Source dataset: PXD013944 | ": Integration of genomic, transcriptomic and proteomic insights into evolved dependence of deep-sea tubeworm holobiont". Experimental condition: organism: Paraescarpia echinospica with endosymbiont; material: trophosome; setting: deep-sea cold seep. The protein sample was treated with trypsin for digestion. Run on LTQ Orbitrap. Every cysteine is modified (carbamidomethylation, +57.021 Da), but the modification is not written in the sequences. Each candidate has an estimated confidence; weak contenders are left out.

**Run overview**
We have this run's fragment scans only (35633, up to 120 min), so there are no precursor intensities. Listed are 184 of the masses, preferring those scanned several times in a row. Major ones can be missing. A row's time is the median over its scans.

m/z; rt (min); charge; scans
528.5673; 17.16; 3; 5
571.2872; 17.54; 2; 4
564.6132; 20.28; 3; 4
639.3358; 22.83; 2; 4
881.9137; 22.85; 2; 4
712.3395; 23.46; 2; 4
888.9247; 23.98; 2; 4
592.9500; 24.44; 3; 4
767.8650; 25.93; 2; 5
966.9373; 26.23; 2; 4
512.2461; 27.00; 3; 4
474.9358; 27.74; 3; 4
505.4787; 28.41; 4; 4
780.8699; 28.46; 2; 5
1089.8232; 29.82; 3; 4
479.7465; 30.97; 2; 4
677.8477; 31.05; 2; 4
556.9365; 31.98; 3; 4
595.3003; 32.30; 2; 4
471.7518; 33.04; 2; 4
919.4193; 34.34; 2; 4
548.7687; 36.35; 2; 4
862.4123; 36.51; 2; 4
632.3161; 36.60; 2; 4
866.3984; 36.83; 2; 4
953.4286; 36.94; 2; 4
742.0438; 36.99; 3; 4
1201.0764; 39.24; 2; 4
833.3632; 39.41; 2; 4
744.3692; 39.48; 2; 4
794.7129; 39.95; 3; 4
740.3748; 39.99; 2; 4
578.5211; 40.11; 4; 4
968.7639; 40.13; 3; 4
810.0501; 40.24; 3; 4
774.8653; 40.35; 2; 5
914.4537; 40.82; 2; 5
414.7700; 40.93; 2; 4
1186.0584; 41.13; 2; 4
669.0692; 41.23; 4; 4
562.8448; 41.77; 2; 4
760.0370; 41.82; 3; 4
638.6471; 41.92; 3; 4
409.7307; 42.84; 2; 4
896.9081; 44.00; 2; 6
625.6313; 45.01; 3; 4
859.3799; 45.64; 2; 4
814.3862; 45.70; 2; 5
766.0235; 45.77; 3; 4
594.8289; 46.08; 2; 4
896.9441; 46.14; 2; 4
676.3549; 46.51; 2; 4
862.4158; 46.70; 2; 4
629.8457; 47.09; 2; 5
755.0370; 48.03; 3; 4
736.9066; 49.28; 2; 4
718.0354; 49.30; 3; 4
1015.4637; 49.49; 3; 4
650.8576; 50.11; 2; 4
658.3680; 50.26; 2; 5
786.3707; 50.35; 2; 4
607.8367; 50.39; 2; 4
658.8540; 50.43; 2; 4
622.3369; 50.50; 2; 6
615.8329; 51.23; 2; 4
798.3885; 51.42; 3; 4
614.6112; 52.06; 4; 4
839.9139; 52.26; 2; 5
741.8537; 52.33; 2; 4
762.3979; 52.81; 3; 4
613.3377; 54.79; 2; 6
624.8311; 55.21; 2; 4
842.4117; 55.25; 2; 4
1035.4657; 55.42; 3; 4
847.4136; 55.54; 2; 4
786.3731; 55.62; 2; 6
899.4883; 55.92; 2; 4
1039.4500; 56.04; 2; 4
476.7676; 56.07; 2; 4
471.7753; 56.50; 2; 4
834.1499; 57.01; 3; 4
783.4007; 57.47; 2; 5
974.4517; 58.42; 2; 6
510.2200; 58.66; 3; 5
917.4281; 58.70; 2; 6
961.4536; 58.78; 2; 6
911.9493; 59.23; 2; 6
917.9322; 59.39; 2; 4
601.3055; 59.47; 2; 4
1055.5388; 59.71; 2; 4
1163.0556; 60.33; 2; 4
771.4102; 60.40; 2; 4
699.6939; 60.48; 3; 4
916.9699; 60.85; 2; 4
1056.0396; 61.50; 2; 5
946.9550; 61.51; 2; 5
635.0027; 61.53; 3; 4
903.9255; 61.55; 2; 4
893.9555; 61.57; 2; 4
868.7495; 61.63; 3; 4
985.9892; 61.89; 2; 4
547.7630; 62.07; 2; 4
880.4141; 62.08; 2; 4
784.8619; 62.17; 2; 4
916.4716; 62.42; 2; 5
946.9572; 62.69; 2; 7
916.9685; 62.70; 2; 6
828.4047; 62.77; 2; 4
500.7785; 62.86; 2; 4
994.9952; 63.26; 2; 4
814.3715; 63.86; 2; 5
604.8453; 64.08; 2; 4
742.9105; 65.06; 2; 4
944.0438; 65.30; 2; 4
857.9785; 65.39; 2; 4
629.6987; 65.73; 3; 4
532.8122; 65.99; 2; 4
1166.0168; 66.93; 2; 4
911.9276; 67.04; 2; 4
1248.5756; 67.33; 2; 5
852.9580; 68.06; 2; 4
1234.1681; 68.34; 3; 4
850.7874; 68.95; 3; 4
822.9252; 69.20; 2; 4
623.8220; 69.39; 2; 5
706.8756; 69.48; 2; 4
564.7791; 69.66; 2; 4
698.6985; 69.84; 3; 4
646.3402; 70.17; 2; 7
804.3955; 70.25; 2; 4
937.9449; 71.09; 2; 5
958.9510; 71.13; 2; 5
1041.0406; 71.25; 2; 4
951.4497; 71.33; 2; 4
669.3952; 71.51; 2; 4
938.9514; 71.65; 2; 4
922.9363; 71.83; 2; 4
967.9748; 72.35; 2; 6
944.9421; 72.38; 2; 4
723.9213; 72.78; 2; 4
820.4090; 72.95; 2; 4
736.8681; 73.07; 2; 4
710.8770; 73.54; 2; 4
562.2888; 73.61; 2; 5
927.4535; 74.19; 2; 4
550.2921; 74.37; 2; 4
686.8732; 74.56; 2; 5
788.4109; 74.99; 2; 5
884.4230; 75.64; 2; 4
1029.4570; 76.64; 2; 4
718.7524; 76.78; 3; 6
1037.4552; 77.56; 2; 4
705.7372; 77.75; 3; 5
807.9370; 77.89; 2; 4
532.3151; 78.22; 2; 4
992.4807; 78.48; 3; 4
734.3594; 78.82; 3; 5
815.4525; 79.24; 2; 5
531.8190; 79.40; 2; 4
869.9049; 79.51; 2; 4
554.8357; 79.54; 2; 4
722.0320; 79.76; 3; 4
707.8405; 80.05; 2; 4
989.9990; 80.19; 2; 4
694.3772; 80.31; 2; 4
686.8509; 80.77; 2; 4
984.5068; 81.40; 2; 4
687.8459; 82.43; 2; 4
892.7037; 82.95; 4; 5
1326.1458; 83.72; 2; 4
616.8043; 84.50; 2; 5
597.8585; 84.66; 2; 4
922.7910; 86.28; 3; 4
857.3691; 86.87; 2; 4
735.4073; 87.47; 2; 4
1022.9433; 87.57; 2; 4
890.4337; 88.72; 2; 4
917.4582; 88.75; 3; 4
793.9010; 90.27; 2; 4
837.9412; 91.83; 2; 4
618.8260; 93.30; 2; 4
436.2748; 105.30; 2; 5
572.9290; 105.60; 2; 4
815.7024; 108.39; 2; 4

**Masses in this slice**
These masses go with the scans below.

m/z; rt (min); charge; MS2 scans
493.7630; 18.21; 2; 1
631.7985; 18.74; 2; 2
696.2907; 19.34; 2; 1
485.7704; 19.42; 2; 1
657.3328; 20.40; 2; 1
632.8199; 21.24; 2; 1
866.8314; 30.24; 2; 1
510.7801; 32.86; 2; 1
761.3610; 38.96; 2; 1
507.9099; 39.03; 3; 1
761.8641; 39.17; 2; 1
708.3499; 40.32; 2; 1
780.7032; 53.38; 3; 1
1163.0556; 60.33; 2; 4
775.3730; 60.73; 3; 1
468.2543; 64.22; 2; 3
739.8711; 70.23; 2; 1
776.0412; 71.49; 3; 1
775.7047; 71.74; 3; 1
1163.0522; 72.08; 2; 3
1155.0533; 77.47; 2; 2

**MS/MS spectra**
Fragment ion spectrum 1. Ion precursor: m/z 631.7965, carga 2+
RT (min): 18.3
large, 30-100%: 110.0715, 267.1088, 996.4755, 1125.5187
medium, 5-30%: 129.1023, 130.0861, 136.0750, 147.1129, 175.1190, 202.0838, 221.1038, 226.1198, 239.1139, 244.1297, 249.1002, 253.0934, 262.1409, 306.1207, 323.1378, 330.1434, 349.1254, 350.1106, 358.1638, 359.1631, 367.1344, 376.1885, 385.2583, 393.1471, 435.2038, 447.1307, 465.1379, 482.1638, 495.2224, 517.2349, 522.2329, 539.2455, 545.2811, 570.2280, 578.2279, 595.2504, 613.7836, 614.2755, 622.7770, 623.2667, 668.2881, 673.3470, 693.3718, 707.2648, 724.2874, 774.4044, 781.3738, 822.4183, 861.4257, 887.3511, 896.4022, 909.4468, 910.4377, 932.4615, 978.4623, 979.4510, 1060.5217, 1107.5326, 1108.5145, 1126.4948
Fragment assignments: {"y(1) +R": 175.1190, "y(5)": 693.3718, "y(6) +E": 822.4183, "y(7) +S": 909.4468, "y(8) +S": 996.4755, "y(9) +E": 1125.5187, "b(2) +HE": 267.1088, "y(3)-NH3": 435.2038, "y(8)-H2O": 978.4623, "y(8)-NH3": 979.4510, "b(2)-H2O": 249.1002, "a(2)": 239.1139, "imm(H)": 110.0715, "imm(Y)": 136.0750}
Best match: HESSELQNYR
P(correct): 99%
Alternatives: none close

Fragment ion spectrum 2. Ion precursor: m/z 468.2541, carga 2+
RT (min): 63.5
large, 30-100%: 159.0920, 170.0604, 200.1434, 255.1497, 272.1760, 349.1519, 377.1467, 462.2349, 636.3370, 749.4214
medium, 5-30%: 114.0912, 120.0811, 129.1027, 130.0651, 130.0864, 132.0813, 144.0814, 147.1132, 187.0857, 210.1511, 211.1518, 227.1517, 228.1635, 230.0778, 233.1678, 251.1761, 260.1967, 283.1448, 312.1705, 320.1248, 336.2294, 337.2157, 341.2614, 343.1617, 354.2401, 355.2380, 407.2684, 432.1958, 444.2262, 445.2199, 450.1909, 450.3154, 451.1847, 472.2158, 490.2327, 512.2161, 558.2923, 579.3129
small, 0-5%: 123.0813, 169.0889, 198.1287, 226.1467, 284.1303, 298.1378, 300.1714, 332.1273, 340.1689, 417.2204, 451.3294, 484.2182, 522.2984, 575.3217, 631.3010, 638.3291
Fragment assignments: {"y(1) +K": 147.1132, "y(2) +I": 260.1967, "y(3) +F": 407.2684, "y(4) +D": 522.2984, "y(5) +G": 579.3129, "y(6) +G": 636.3370, "y(7) +L": 749.4214, "b(2) +WL": 300.1714, "y(1)-H2O": 129.1027, "y(1)-NH3": 130.0864, "a(2)": 272.1760, "int(GGD)": 230.0778, "int(GDF)": 320.1248, "int(LGGD)": 343.1617, "int(GGDF)": 377.1467, "imm(F)": 120.0811, "imm(W)": 159.0920}
Best match: WLGGDFIK
P(correct): 99%
Alternatives: none close

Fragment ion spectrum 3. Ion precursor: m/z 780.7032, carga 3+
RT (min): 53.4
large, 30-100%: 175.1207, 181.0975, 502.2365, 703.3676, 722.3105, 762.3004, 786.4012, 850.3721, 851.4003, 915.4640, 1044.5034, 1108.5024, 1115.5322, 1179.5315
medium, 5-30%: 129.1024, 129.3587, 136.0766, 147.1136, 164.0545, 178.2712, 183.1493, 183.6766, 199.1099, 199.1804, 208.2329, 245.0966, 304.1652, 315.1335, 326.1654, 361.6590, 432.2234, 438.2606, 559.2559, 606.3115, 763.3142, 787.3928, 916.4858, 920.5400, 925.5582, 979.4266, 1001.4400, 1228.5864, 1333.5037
Fragment assignments: {"y(1) +R": 175.1207, "y(2) +E": 304.1652, "y(3) +Q": 432.2234, "y(6) +GTL": 703.3676, "y(9) +EEM[Oxidation]": 1108.5024, "y(10) +A": 1179.5315, "b(2) +M[Oxidation]P": 245.0966, "b(5) +SAV": 502.2365, "b(6) +G": 559.2559, "b(7) +Y": 722.3105, "b(8) +Q": 850.3721, "y(9)-CH4SO": 1044.5034, "y(10)-CH4SO": 1115.5322, "b(2)-CH4SO": 181.0975, "imm(Y)": 136.0766}
Best match: M[Oxidation]PSAVGYQPTLAEEM[Oxidation]GTLQER
P(correct): 98%
Alternatives: none close

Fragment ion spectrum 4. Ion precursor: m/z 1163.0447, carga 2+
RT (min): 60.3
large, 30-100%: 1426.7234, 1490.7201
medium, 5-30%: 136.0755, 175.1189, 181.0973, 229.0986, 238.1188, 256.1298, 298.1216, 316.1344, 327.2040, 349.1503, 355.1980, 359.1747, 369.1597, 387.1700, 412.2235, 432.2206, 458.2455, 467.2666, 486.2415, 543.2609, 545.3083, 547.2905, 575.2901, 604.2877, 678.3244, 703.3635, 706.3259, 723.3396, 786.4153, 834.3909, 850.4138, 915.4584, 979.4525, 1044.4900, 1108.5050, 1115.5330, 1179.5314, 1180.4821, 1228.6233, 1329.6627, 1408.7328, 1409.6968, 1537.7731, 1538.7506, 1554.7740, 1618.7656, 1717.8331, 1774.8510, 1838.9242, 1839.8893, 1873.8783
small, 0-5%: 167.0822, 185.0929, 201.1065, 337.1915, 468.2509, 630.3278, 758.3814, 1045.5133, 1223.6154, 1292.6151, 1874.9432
Fragment assignments: {"y(1) +R": 175.1189, "y(3) +QE": 432.2206, "y(4) +L": 545.3083, "y(6) +GT": 703.3635, "y(7) +M[Oxidation]": 850.4138, "y(8) +E": 979.4525, "y(9) +E": 1108.5050, "y(10) +A": 1179.5314, "y(11) +L": 1292.6151, "y(13) +PT": 1490.7201, "y(14) +Q": 1618.7656, "b(2) +MP": 229.0986, "b(3) +S": 316.1344, "b(4) +A": 387.1700, "b(5) +V": 486.2415, "b(6) +G": 543.2609, "b(7) +Y": 706.3259, "b(8) +Q": 834.3909, "y(7)-CH4SO": 786.4153, "y(8)-CH4SO": 915.4584, "y(10)-CH4SO": 1115.5330, "y(11)-CH4SO": 1228.6233, "y(12)-CH4SO": 1329.6627, "y(13)-CH4SO": 1426.7234, "y(14)-CH4SO": 1554.7740, "y(15)-CH4SO": 1717.8331, "b(3)-H2O": 298.1216, "b(4)-H2O": 369.1597, "a(2)": 201.1065, "a(4)": 359.1747, "a(5)": 458.2455, "a(7)": 678.3244, "int(PSA-H2O)": 238.1188, "int(PSA)": 256.1298, "int(GYQ)": 349.1503, "int(PSAV)": 355.1980, "imm(Y)": 136.0755}
Best match: MPSAVGYQPTLAEEM[Oxidation]GTLQER picked at isotope +1
P(correct): 80%
Alternatives: MPSAVGYQ[Deamidated]PTLAEEM[Oxidation]GTLQER 10%
The extra dalton could be deamidation or an isotope peak.

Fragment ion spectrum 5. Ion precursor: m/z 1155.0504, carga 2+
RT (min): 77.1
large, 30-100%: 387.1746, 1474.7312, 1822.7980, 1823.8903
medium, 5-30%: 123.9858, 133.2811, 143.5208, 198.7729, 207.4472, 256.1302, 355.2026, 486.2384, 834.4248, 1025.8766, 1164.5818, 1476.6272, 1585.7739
Fragment assignments: {"y(7)": 834.4248, "y(13)": 1474.7312, "b(4)": 387.1746, "b(5) +V": 486.2384, "y(14)-NH3": 1585.7739, "int(PSA)": 256.1302}
Best match: MPSAVGYQPTLAEEMGTLQER picked at isotope +1
P(correct): 50%
Alternatives: MPSAVGYQ[Deamidated]PTLAEEMGTLQER 5%; something else 45%
The extra dalton could be deamidation or an isotope peak.

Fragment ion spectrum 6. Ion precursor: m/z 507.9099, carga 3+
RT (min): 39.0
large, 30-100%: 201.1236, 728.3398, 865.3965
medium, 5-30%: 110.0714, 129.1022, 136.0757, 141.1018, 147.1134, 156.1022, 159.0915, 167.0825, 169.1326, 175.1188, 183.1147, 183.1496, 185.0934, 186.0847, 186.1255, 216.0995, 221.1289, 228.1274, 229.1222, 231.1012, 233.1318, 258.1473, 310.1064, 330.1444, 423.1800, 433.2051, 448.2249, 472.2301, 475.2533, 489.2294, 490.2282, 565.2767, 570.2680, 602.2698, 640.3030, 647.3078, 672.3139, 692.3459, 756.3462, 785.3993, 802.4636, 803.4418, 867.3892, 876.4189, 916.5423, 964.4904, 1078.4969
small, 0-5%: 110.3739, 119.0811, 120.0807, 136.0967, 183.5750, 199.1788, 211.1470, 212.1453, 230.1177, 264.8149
Fragment assignments: {"y(1) +R": 175.1188, "y(4) +ENF": 565.2767, "y(5) +Y": 728.3398, "y(6) +H": 865.3965, "y(6)++": 433.2051, "y(8) +NV": 1078.4969, "y(10)++ +TN": 647.3078, "b(2) +DI": 229.1222, "b(6)-NH3": 640.3030, "a(2)": 201.1236, "int(TN)": 216.0995, "int(TNN)": 330.1444, "imm(H)": 110.0714, "imm(F)": 120.0807, "imm(Y)": 136.0757}
Best match: DITNNVHYENFR
P(correct): 98%
Alternatives: none close

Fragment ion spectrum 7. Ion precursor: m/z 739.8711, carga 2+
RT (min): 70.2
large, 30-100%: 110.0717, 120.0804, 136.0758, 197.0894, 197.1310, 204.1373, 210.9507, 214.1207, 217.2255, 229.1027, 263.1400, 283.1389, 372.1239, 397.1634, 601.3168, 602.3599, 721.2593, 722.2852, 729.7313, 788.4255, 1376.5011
Fragment assignments: {"y(2) +GK": 204.1373, "y(6)": 602.3599, "y(7) +W": 788.4255, "b(2) +VN": 214.1207, "b(2)-NH3": 197.0894, "b(3)-H2O": 283.1389, "imm(F)": 120.0804}
Best match: VNSFDQWGVELGK
P(correct): 85%
Alternatives: something else 15%

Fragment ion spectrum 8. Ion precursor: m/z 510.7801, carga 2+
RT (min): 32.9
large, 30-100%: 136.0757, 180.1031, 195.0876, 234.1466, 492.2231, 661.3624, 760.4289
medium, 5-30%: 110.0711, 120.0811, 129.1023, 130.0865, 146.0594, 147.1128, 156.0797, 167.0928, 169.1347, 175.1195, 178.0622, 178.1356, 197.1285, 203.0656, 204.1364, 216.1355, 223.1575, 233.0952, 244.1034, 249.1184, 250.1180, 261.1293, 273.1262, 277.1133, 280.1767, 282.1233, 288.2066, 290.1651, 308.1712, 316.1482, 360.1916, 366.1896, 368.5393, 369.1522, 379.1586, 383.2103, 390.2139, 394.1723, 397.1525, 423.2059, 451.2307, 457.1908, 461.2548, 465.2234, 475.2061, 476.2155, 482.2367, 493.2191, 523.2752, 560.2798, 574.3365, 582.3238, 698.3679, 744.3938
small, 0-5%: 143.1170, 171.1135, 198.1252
Fragment assignments: {"y(1) +R": 175.1195, "y(4) +SAG": 390.2139, "y(5) +A": 461.2548, "y(6) +L": 574.3365, "y(7) +S": 661.3624, "y(8) +V": 760.4289, "b(2) +LM[Oxidation]": 261.1293, "b(3) +V": 360.1916, "b(2)-CH4SO": 197.1285}
Best match: LM[Oxidation]VSLASAGR
P(correct): 90%
Alternatives: none close

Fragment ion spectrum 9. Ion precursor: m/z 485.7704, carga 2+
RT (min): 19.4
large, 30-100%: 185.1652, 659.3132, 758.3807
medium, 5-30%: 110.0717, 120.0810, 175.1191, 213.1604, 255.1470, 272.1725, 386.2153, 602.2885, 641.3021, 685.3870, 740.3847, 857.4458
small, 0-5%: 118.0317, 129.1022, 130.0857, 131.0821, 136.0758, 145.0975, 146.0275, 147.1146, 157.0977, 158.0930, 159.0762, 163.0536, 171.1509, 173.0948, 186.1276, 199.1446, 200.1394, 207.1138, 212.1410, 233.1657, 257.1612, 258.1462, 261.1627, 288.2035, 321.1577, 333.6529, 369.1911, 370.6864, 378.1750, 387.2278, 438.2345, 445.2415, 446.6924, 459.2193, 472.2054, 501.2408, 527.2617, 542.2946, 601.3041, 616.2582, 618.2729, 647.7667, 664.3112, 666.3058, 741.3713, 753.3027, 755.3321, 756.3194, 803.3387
Fragment assignments: {"y(1) +R": 175.1191, "y(2) +P": 272.1725, "y(3) +N": 386.2153, "y(4) +D": 501.2408, "y(5) +T": 602.2885, "y(6) +G": 659.3132, "y(7) +V": 758.3807, "y(8) +V": 857.4458, "b(2) +IV": 213.1604, "y(1)-NH3": 158.0930, "y(2)-NH3": 255.1470, "y(3)-NH3": 369.1911, "y(6)-H2O": 641.3021, "y(6)-H2O++": 321.1577, "y(7)-H2O++": 370.6864, "a(2)": 185.1652, "int(VG-CO)": 129.1022, "int(GT-CO)": 131.0821, "int(VG)": 157.0977, "int(GT)": 159.0762, "int(VV-CO)": 171.1509, "int(VV)": 199.1446, "int(VGT)": 258.1462}
Best match: IVVGTDNPR
P(correct): 99%
Alternatives: none close

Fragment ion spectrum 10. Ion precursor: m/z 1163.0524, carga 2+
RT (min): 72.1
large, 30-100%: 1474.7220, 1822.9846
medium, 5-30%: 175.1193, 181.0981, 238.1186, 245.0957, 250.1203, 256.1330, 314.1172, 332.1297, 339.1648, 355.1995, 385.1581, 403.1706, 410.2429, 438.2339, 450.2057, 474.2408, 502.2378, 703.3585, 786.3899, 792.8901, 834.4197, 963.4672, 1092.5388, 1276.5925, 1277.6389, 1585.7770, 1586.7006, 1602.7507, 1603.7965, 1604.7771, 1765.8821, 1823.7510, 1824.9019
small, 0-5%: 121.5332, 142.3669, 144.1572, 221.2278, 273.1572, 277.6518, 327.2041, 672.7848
Fragment assignments: {"y(1) +R": 175.1193, "y(7)": 834.4197, "y(8) +E": 963.4672, "y(13)": 1474.7220, "y(14) +Q": 1602.7507, "y(15) +Y": 1765.8821, "b(2) +M[Oxidation]P": 245.0957, "b(3) +S": 332.1297, "b(4) +A": 403.1706, "b(5) +V": 502.2378, "y(14)-NH3": 1585.7770, "y(14)-H2O++": 792.8901, "b(2)-CH4SO": 181.0981, "b(3)-H2O": 314.1172, "b(4)-H2O": 385.1581, "a(5)": 474.2408, "int(PSA-H2O)": 238.1186, "int(PSA)": 256.1330, "int(PSAV)": 355.1995}
Best match: M[Oxidation]PSAVGYQPTLAEEMGTLQER picked at isotope +1
P(correct): 90%
Alternatives: none close

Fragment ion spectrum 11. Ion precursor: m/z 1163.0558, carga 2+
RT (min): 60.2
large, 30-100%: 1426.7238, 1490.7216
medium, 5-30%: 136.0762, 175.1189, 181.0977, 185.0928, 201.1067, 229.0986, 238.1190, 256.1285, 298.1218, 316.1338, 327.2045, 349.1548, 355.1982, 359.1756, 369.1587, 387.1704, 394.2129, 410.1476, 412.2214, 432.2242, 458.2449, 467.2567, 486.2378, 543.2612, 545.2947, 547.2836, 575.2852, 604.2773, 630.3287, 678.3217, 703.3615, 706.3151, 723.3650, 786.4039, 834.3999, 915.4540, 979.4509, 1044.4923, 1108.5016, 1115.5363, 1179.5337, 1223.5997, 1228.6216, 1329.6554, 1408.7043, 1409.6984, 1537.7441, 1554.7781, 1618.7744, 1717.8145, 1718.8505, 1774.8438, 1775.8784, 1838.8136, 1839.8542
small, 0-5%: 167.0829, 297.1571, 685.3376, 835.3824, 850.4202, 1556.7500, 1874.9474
Fragment assignments: {"y(1) +R": 175.1189, "y(3) +QE": 432.2242, "y(4) +L": 545.2947, "y(6) +GT": 703.3615, "y(7) +M[Oxidation]": 850.4202, "y(8) +E": 979.4509, "y(9) +E": 1108.5016, "y(10) +A": 1179.5337, "y(13) +PTL": 1490.7216, "y(14) +Q": 1618.7744, "b(2) +MP": 229.0986, "b(3) +S": 316.1338, "b(4) +A": 387.1704, "b(5) +V": 486.2378, "b(6) +G": 543.2612, "b(7) +Y": 706.3151, "y(8)-CH4SO": 915.4540, "y(9)-CH4SO": 1044.4923, "y(10)-CH4SO": 1115.5363, "y(11)-CH4SO": 1228.6216, "y(13)-CH4SO": 1426.7238, "y(14)-CH4SO": 1554.7781, "b(3)-H2O": 298.1218, "b(4)-H2O": 369.1587, "a(2)": 201.1067, "a(4)": 359.1756, "a(5)": 458.2449, "int(PSA-H2O)": 238.1190, "int(PSA)": 256.1285, "int(PSAV)": 355.1982, "int(PSAVG)": 412.2214, "int(PSAVGY)": 575.2852, "imm(Y)": 136.0762}
Best match: MPSAVGYQPTLAEEM[Oxidation]GTLQER picked at isotope +1
P(correct): 99%
Alternatives: none close

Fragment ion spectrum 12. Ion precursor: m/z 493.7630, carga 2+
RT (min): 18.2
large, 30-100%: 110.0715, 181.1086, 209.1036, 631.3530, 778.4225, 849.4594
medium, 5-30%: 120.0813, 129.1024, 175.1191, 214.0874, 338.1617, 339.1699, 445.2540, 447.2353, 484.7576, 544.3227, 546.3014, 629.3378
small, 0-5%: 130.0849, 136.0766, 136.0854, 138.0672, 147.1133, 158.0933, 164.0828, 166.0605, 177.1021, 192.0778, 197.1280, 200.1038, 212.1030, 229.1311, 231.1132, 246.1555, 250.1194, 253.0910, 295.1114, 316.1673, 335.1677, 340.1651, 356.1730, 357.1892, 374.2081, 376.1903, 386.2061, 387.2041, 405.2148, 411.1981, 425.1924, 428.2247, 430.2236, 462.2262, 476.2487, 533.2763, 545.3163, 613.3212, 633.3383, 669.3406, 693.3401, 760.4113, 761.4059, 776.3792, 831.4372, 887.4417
Fragment assignments: {"y(1) +R": 175.1191, "y(2) +A": 246.1555, "y(4) +AQ": 445.2540, "y(5) +V": 544.3227, "y(6) +S": 631.3530, "y(7) +F": 778.4225, "y(8) +A": 849.4594, "b(2) +HA": 209.1036, "b(3) +F": 356.1730, "y(1)-NH3": 158.0933, "y(2)-NH3": 229.1311, "y(3)-NH3": 357.1892, "y(4)-NH3": 428.2247, "y(7)-H2O": 760.4113, "b(3)-H2O": 338.1617, "b(4)-H2O": 425.1924, "a(2)": 181.1086, "p-H2O++": 484.7576, "int(AQ)": 200.1038, "int(SVAQ)": 386.2061, "int(AFSV)": 405.2148, "imm(H)": 110.0715, "imm(F)": 120.0813}
Best match: HAFSVAQAR
P(correct): 99%
Alternatives: none close

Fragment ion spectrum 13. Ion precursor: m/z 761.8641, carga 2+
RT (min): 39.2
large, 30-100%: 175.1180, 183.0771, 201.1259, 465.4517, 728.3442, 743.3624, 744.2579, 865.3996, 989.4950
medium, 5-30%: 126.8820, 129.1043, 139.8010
Fragment assignments: {"y(1) +R": 175.1180, "y(5)": 728.3442, "y(6) +H": 865.3996, "a(2)": 201.1259}
Best match: DITNNVHYENFR picked at isotope +1
P(correct): 80%
Alternatives: something else 20%

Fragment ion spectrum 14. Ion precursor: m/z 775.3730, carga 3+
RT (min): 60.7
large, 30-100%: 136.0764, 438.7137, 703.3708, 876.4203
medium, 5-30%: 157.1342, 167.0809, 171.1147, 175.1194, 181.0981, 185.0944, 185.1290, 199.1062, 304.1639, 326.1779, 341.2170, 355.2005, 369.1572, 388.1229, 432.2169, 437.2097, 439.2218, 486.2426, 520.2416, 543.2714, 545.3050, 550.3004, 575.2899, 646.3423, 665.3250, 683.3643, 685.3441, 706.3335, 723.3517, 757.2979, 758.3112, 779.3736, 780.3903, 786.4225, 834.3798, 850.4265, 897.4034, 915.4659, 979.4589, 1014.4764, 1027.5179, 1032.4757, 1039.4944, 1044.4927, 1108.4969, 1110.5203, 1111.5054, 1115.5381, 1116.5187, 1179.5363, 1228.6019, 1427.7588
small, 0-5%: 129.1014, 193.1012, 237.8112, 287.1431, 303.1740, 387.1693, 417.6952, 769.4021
Relative to scan 3, this peptide measures about 15.99 Da lighter. Shared peaks include scan 3's y(1), y(2), y(3), y(6), y(9) and y(10). Shifted by that mass: scan 3's b(5) to 486.2426, b(7) to 706.3335, b(8) to 834.3798.
Fragment assignments: {"y(1) +R": 175.1194, "y(2) +E": 304.1639, "y(3) +Q": 432.2169, "y(4) +L": 545.3050, "y(5) +T": 646.3423, "y(6) +G": 703.3708, "y(8) +EM[Oxidation]": 979.4589, "y(9) +E": 1108.4969, "y(10) +A": 1179.5363, "b(4)": 387.1693, "b(5) +V": 486.2426, "b(7) +GY": 706.3335, "b(8) +Q": 834.3798, "b(10) +PT": 1032.4757, "y(9)-CH4SO": 1044.4927, "y(10)-CH4SO": 1115.5381, "y(19)-H2O++": 1039.4944, "b(4)-H2O": 369.1572, "b(10)-H2O": 1014.4764, "int(PSAV)": 355.2005, "imm(Y)": 136.0764}
Best match: MPSAVGYQPTLAEEM[Oxidation]GTLQER
P(correct): 99%
Alternatives: none close

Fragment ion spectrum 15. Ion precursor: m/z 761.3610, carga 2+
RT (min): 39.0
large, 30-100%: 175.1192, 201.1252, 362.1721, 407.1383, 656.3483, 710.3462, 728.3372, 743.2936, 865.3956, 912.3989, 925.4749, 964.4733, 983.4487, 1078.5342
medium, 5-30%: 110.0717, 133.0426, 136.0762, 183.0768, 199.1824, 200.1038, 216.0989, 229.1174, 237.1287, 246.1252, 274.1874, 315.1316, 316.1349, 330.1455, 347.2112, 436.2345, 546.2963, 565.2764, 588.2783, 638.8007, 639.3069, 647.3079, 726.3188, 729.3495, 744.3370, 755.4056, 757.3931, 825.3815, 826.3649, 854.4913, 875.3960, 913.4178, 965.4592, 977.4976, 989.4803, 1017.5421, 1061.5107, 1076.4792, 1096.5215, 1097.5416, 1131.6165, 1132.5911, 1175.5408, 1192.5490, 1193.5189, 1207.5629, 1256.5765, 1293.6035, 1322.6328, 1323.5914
Same neutral mass as scan 6, in a different charge state and at about the same time. The peaks in common include scan 6's b(2), y(1), y(4), y(5), y(6) and y(10)++.
Fragment assignments: {"y(1) +R": 175.1192, "y(3) +NF": 436.2345, "y(4) +E": 565.2764, "y(5) +Y": 728.3372, "y(6) +H": 865.3956, "y(7) +V": 964.4733, "y(9) +NN": 1192.5490, "y(10) +T": 1293.6035, "y(10)++": 647.3079, "b(2) +DI": 229.1174, "y(9)-NH3": 1175.5408, "y(10)-NH3++": 638.8007, "b(6)-H2O": 639.3069, "a(2)": 201.1252, "imm(H)": 110.0717, "imm(Y)": 136.0762}
Best match: DITNNVHYENFR
P(correct): 99%
Alternatives: none close

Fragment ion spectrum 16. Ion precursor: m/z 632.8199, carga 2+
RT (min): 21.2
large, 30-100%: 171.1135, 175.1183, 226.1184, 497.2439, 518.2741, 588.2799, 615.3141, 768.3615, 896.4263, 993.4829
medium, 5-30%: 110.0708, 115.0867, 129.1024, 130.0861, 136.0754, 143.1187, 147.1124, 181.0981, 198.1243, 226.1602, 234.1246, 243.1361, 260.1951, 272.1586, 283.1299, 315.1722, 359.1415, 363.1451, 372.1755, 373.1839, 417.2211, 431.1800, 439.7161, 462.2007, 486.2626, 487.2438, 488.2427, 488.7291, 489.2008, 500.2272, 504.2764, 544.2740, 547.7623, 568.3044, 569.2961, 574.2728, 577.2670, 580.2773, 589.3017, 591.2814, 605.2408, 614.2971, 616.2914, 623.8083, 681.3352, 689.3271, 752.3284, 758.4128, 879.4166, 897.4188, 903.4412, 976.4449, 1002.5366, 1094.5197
Fragment assignments: {"y(1) +R": 175.1183, "y(3) +QN": 417.2211, "y(4) +Y": 580.2773, "y(5) +T": 681.3352, "y(6) +S": 768.3615, "y(7) +Q": 896.4263, "y(8) +P": 993.4829, "y(8)++": 497.2439, "y(9) +T": 1094.5197, "y(9)++": 547.7623, "b(2) +GI": 171.1135, "b(3) +T": 272.1586, "y(7)-H2O++": 439.7161, "y(8)-NH3": 976.4449, "y(8)-H2O++": 488.2427, "y(8)-NH3++": 488.7291, "a(2)": 143.1187, "p-H2O++": 623.8083, "int(PQ-CO)": 198.1243, "int(PQ)": 226.1184, "imm(Y)": 136.0754}
Best match: GITPQSTYQNR
P(correct): 99%
Alternatives: none close

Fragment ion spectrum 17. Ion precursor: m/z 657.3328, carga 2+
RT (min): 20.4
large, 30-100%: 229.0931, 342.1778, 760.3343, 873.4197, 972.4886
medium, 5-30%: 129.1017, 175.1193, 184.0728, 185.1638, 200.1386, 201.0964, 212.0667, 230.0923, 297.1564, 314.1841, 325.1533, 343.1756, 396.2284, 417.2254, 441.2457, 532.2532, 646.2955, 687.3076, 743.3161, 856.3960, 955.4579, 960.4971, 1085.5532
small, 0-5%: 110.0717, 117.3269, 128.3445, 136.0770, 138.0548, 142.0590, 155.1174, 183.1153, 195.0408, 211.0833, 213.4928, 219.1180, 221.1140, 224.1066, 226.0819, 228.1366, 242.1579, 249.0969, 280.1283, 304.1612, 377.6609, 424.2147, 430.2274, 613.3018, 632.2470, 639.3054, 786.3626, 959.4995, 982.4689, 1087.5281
Fragment assignments: {"y(1) +R": 175.1193, "y(3) +QN": 417.2254, "y(4) +D": 532.2532, "y(5) +N": 646.2955, "y(6) +N": 760.3343, "y(7) +I": 873.4197, "y(8) +V": 972.4886, "b(2) +NN": 229.0931, "b(3) +I": 342.1778, "b(4) +V": 441.2457, "y(6)-NH3": 743.3161, "y(7)-NH3": 856.3960, "y(8)-NH3": 955.4579, "b(2)-H2O": 211.0833, "b(2)-NH3": 212.0667, "b(3)-NH3": 325.1533, "b(4)-NH3": 424.2147, "a(2)": 201.0964, "a(3)": 314.1841, "int(NI-CO)": 200.1386, "int(NI)": 228.1366}
Best match: NNIVINNDQNR
P(correct): 99%
Alternatives: none close

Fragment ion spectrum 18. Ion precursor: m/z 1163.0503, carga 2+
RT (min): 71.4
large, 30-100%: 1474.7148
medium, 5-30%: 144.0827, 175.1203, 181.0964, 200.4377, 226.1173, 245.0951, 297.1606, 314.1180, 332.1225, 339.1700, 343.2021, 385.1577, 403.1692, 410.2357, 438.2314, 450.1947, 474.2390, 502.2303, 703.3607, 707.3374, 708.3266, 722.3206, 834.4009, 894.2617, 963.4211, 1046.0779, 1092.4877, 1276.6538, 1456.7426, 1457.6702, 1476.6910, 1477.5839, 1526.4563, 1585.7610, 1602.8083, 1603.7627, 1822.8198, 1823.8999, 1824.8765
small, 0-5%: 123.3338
Fragment assignments: {"y(1) +R": 175.1203, "y(6)": 703.3607, "y(7) +M": 834.4009, "y(9) +EE": 1092.4877, "y(13)": 1474.7148, "y(14) +Q": 1602.8083, "b(2) +M[Oxidation]P": 245.0951, "b(3) +S": 332.1225, "b(4) +A": 403.1692, "b(5) +V": 502.2303, "b(7) +GY": 722.3206, "y(13)-NH3": 1457.6702, "y(14)-NH3": 1585.7610, "b(2)-CH4SO": 181.0964, "b(3)-H2O": 314.1180, "b(4)-H2O": 385.1577, "b(5)-CH4SO": 438.2314, "a(5)": 474.2390, "int(QP)": 226.1173}
Best match: M[Oxidation]PSAVGYQPTLAEEMGTLQER picked at isotope +1
P(correct): 75%
Alternatives: M[Oxidation]PSAVGYQ[Deamidated]PTLAEEMGTLQER 20%
The extra dalton could be deamidation or an isotope peak.

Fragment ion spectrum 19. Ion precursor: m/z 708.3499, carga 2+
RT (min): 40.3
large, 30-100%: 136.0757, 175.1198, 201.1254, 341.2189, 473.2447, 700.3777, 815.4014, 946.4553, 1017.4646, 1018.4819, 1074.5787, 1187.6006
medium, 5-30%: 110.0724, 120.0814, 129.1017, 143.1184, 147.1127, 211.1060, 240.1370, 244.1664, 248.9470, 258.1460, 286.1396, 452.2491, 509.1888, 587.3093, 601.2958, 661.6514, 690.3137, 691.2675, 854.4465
Fragment assignments: {"y(1) +R": 175.1198, "y(4) +PSN": 473.2447, "y(6) +QV": 700.3777, "y(7) +D": 815.4014, "y(8) +M": 946.4553, "y(9) +A": 1017.4646, "y(11) +GI": 1187.6006, "b(3) +EVG": 286.1396, "b(6) +IAM": 601.2958, "b(2)-H2O": 211.1060, "b(5)-H2O": 452.2491, "a(2)": 201.1254, "a(3)": 258.1460, "int(VGIA)": 341.2189}
Best match: EVGIAMDQVPSNR
P(correct): 99%
Alternatives: none close

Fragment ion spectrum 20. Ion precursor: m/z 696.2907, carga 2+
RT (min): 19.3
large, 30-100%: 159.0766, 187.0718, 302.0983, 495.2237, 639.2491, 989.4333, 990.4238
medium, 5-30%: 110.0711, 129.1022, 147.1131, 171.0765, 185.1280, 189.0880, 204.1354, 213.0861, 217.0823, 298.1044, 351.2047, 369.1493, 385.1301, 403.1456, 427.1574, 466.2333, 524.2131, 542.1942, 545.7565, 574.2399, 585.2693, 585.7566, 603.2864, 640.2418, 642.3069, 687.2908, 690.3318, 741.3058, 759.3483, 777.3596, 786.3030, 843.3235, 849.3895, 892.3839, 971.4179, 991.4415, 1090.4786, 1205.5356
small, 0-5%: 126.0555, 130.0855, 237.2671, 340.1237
Fragment assignments: {"y(1) +K": 147.1131, "y(2) +G": 204.1354, "y(3) +F": 351.2047, "y(4) +D": 466.2333, "y(5) +H": 603.2864, "y(6) +S": 690.3318, "y(7) +S": 777.3596, "y(8) +D": 892.3839, "y(9) +P": 989.4333, "y(9)++": 495.2237, "y(10) +T": 1090.4786, "b(2) +DA": 187.0718, "b(3) +D": 302.0983, "b(4) +T": 403.1456, "y(1)-H2O": 129.1022, "y(1)-NH3": 130.0855, "y(5)-H2O": 585.2693, "y(7)-H2O": 759.3483, "y(9)-H2O": 971.4179, "b(4)-H2O": 385.1301, "a(2)": 159.0766, "p-H2O++": 687.2908, "int(DT-CO)": 189.0880, "int(PD)": 213.0861, "int(DT)": 217.0823, "int(SHD)": 340.1237, "int(DSSH)": 427.1574, "int(PDSSH)": 524.2131, "imm(H)": 110.0711}
Best match: DADTPDSSHDFGK
P(correct): 99%
Alternatives: none close

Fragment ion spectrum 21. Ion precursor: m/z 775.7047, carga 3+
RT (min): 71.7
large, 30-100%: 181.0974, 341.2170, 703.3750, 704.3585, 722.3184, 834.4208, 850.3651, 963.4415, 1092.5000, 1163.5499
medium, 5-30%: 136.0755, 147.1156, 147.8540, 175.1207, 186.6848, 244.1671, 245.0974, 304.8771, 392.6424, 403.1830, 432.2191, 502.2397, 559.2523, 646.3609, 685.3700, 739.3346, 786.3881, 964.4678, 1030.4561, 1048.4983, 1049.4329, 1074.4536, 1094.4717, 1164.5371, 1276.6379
Fragment assignments: {"y(1) +R": 175.1207, "y(3) +QE": 432.2191, "y(5) +TL": 646.3609, "y(6) +G": 703.3750, "y(7) +M": 834.4208, "y(8) +E": 963.4415, "y(9) +E": 1092.5000, "y(10) +A": 1163.5499, "y(11) +L": 1276.6379, "b(2) +M[Oxidation]P": 245.0974, "b(5) +SAV": 502.2397, "b(6) +G": 559.2523, "b(7) +Y": 722.3184, "b(8) +Q": 850.3651, "b(10) +PT": 1048.4983, "y(6)-H2O": 685.3700, "b(2)-CH4SO": 181.0974, "b(10)-H2O": 1030.4561, "imm(Y)": 136.0755}
Best match: M[Oxidation]PSAVGYQPTLAEEMGTLQER picked at isotope +1
P(correct): 99%
Alternatives: none close

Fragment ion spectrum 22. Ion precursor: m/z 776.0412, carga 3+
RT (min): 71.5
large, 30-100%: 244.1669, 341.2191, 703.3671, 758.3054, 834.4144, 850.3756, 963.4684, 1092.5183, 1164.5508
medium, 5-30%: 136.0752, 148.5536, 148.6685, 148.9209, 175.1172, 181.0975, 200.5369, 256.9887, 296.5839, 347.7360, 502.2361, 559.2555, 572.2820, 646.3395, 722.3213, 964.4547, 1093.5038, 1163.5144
Fragment assignments: {"y(1) +R": 175.1172, "y(5)": 646.3395, "y(6) +G": 703.3671, "y(7) +M": 834.4144, "y(8) +E": 963.4684, "y(9) +E": 1092.5183, "y(10) +A": 1163.5144, "b(5)": 502.2361, "b(6) +G": 559.2555, "b(7) +Y": 722.3213, "b(8) +Q": 850.3756, "b(2)-CH4SO": 181.0975, "imm(Y)": 136.0752}
Best match: M[Oxidation]PSAVGYQPTLAEEMGTLQER picked at isotope +2
P(correct): 98%
Alternatives: none close

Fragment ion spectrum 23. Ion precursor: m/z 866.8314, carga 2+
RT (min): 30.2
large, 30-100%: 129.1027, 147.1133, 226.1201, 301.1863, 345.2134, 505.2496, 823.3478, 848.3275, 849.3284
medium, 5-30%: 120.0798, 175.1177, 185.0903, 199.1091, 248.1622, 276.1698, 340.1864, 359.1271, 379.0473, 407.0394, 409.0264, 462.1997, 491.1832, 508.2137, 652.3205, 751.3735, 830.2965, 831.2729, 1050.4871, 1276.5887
Fragment assignments: nothing assigned
Best match: no confident match

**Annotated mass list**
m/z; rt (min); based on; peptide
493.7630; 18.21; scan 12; HAFSVAQAR
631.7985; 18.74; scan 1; HESSELQNYR
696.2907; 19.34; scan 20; DADTPDSSHDFGK
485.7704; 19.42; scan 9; IVVGTDNPR
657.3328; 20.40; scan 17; NNIVINNDQNR
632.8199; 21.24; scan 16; GITPQSTYQNR
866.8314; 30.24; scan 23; no label
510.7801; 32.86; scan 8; LM[Oxidation]VSLASAGR
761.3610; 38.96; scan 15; DITNNVHYENFR
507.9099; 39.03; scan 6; DITNNVHYENFR
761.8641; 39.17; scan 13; DITNNVHYENFR picked at isotope +1 (uncertain)
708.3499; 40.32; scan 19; EVGIAMDQVPSNR
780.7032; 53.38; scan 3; M[Oxidation]PSAVGYQPTLAEEM[Oxidation]GTLQER
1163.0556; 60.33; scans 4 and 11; MPSAVGYQPTLAEEM[Oxidation]GTLQER picked at isotope +1
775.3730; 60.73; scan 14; MPSAVGYQPTLAEEM[Oxidation]GTLQER
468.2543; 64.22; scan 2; WLGGDFIK
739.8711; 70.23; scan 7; VNSFDQWGVELGK
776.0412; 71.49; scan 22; M[Oxidation]PSAVGYQPTLAEEMGTLQER picked at isotope +2
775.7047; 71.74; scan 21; M[Oxidation]PSAVGYQPTLAEEMGTLQER picked at isotope +1
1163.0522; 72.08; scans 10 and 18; M[Oxidation]PSAVGYQPTLAEEMGTLQER picked at isotope +1
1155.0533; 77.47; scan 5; MPSAVGYQPTLAEEMGTLQER picked at isotope +1 (uncertain)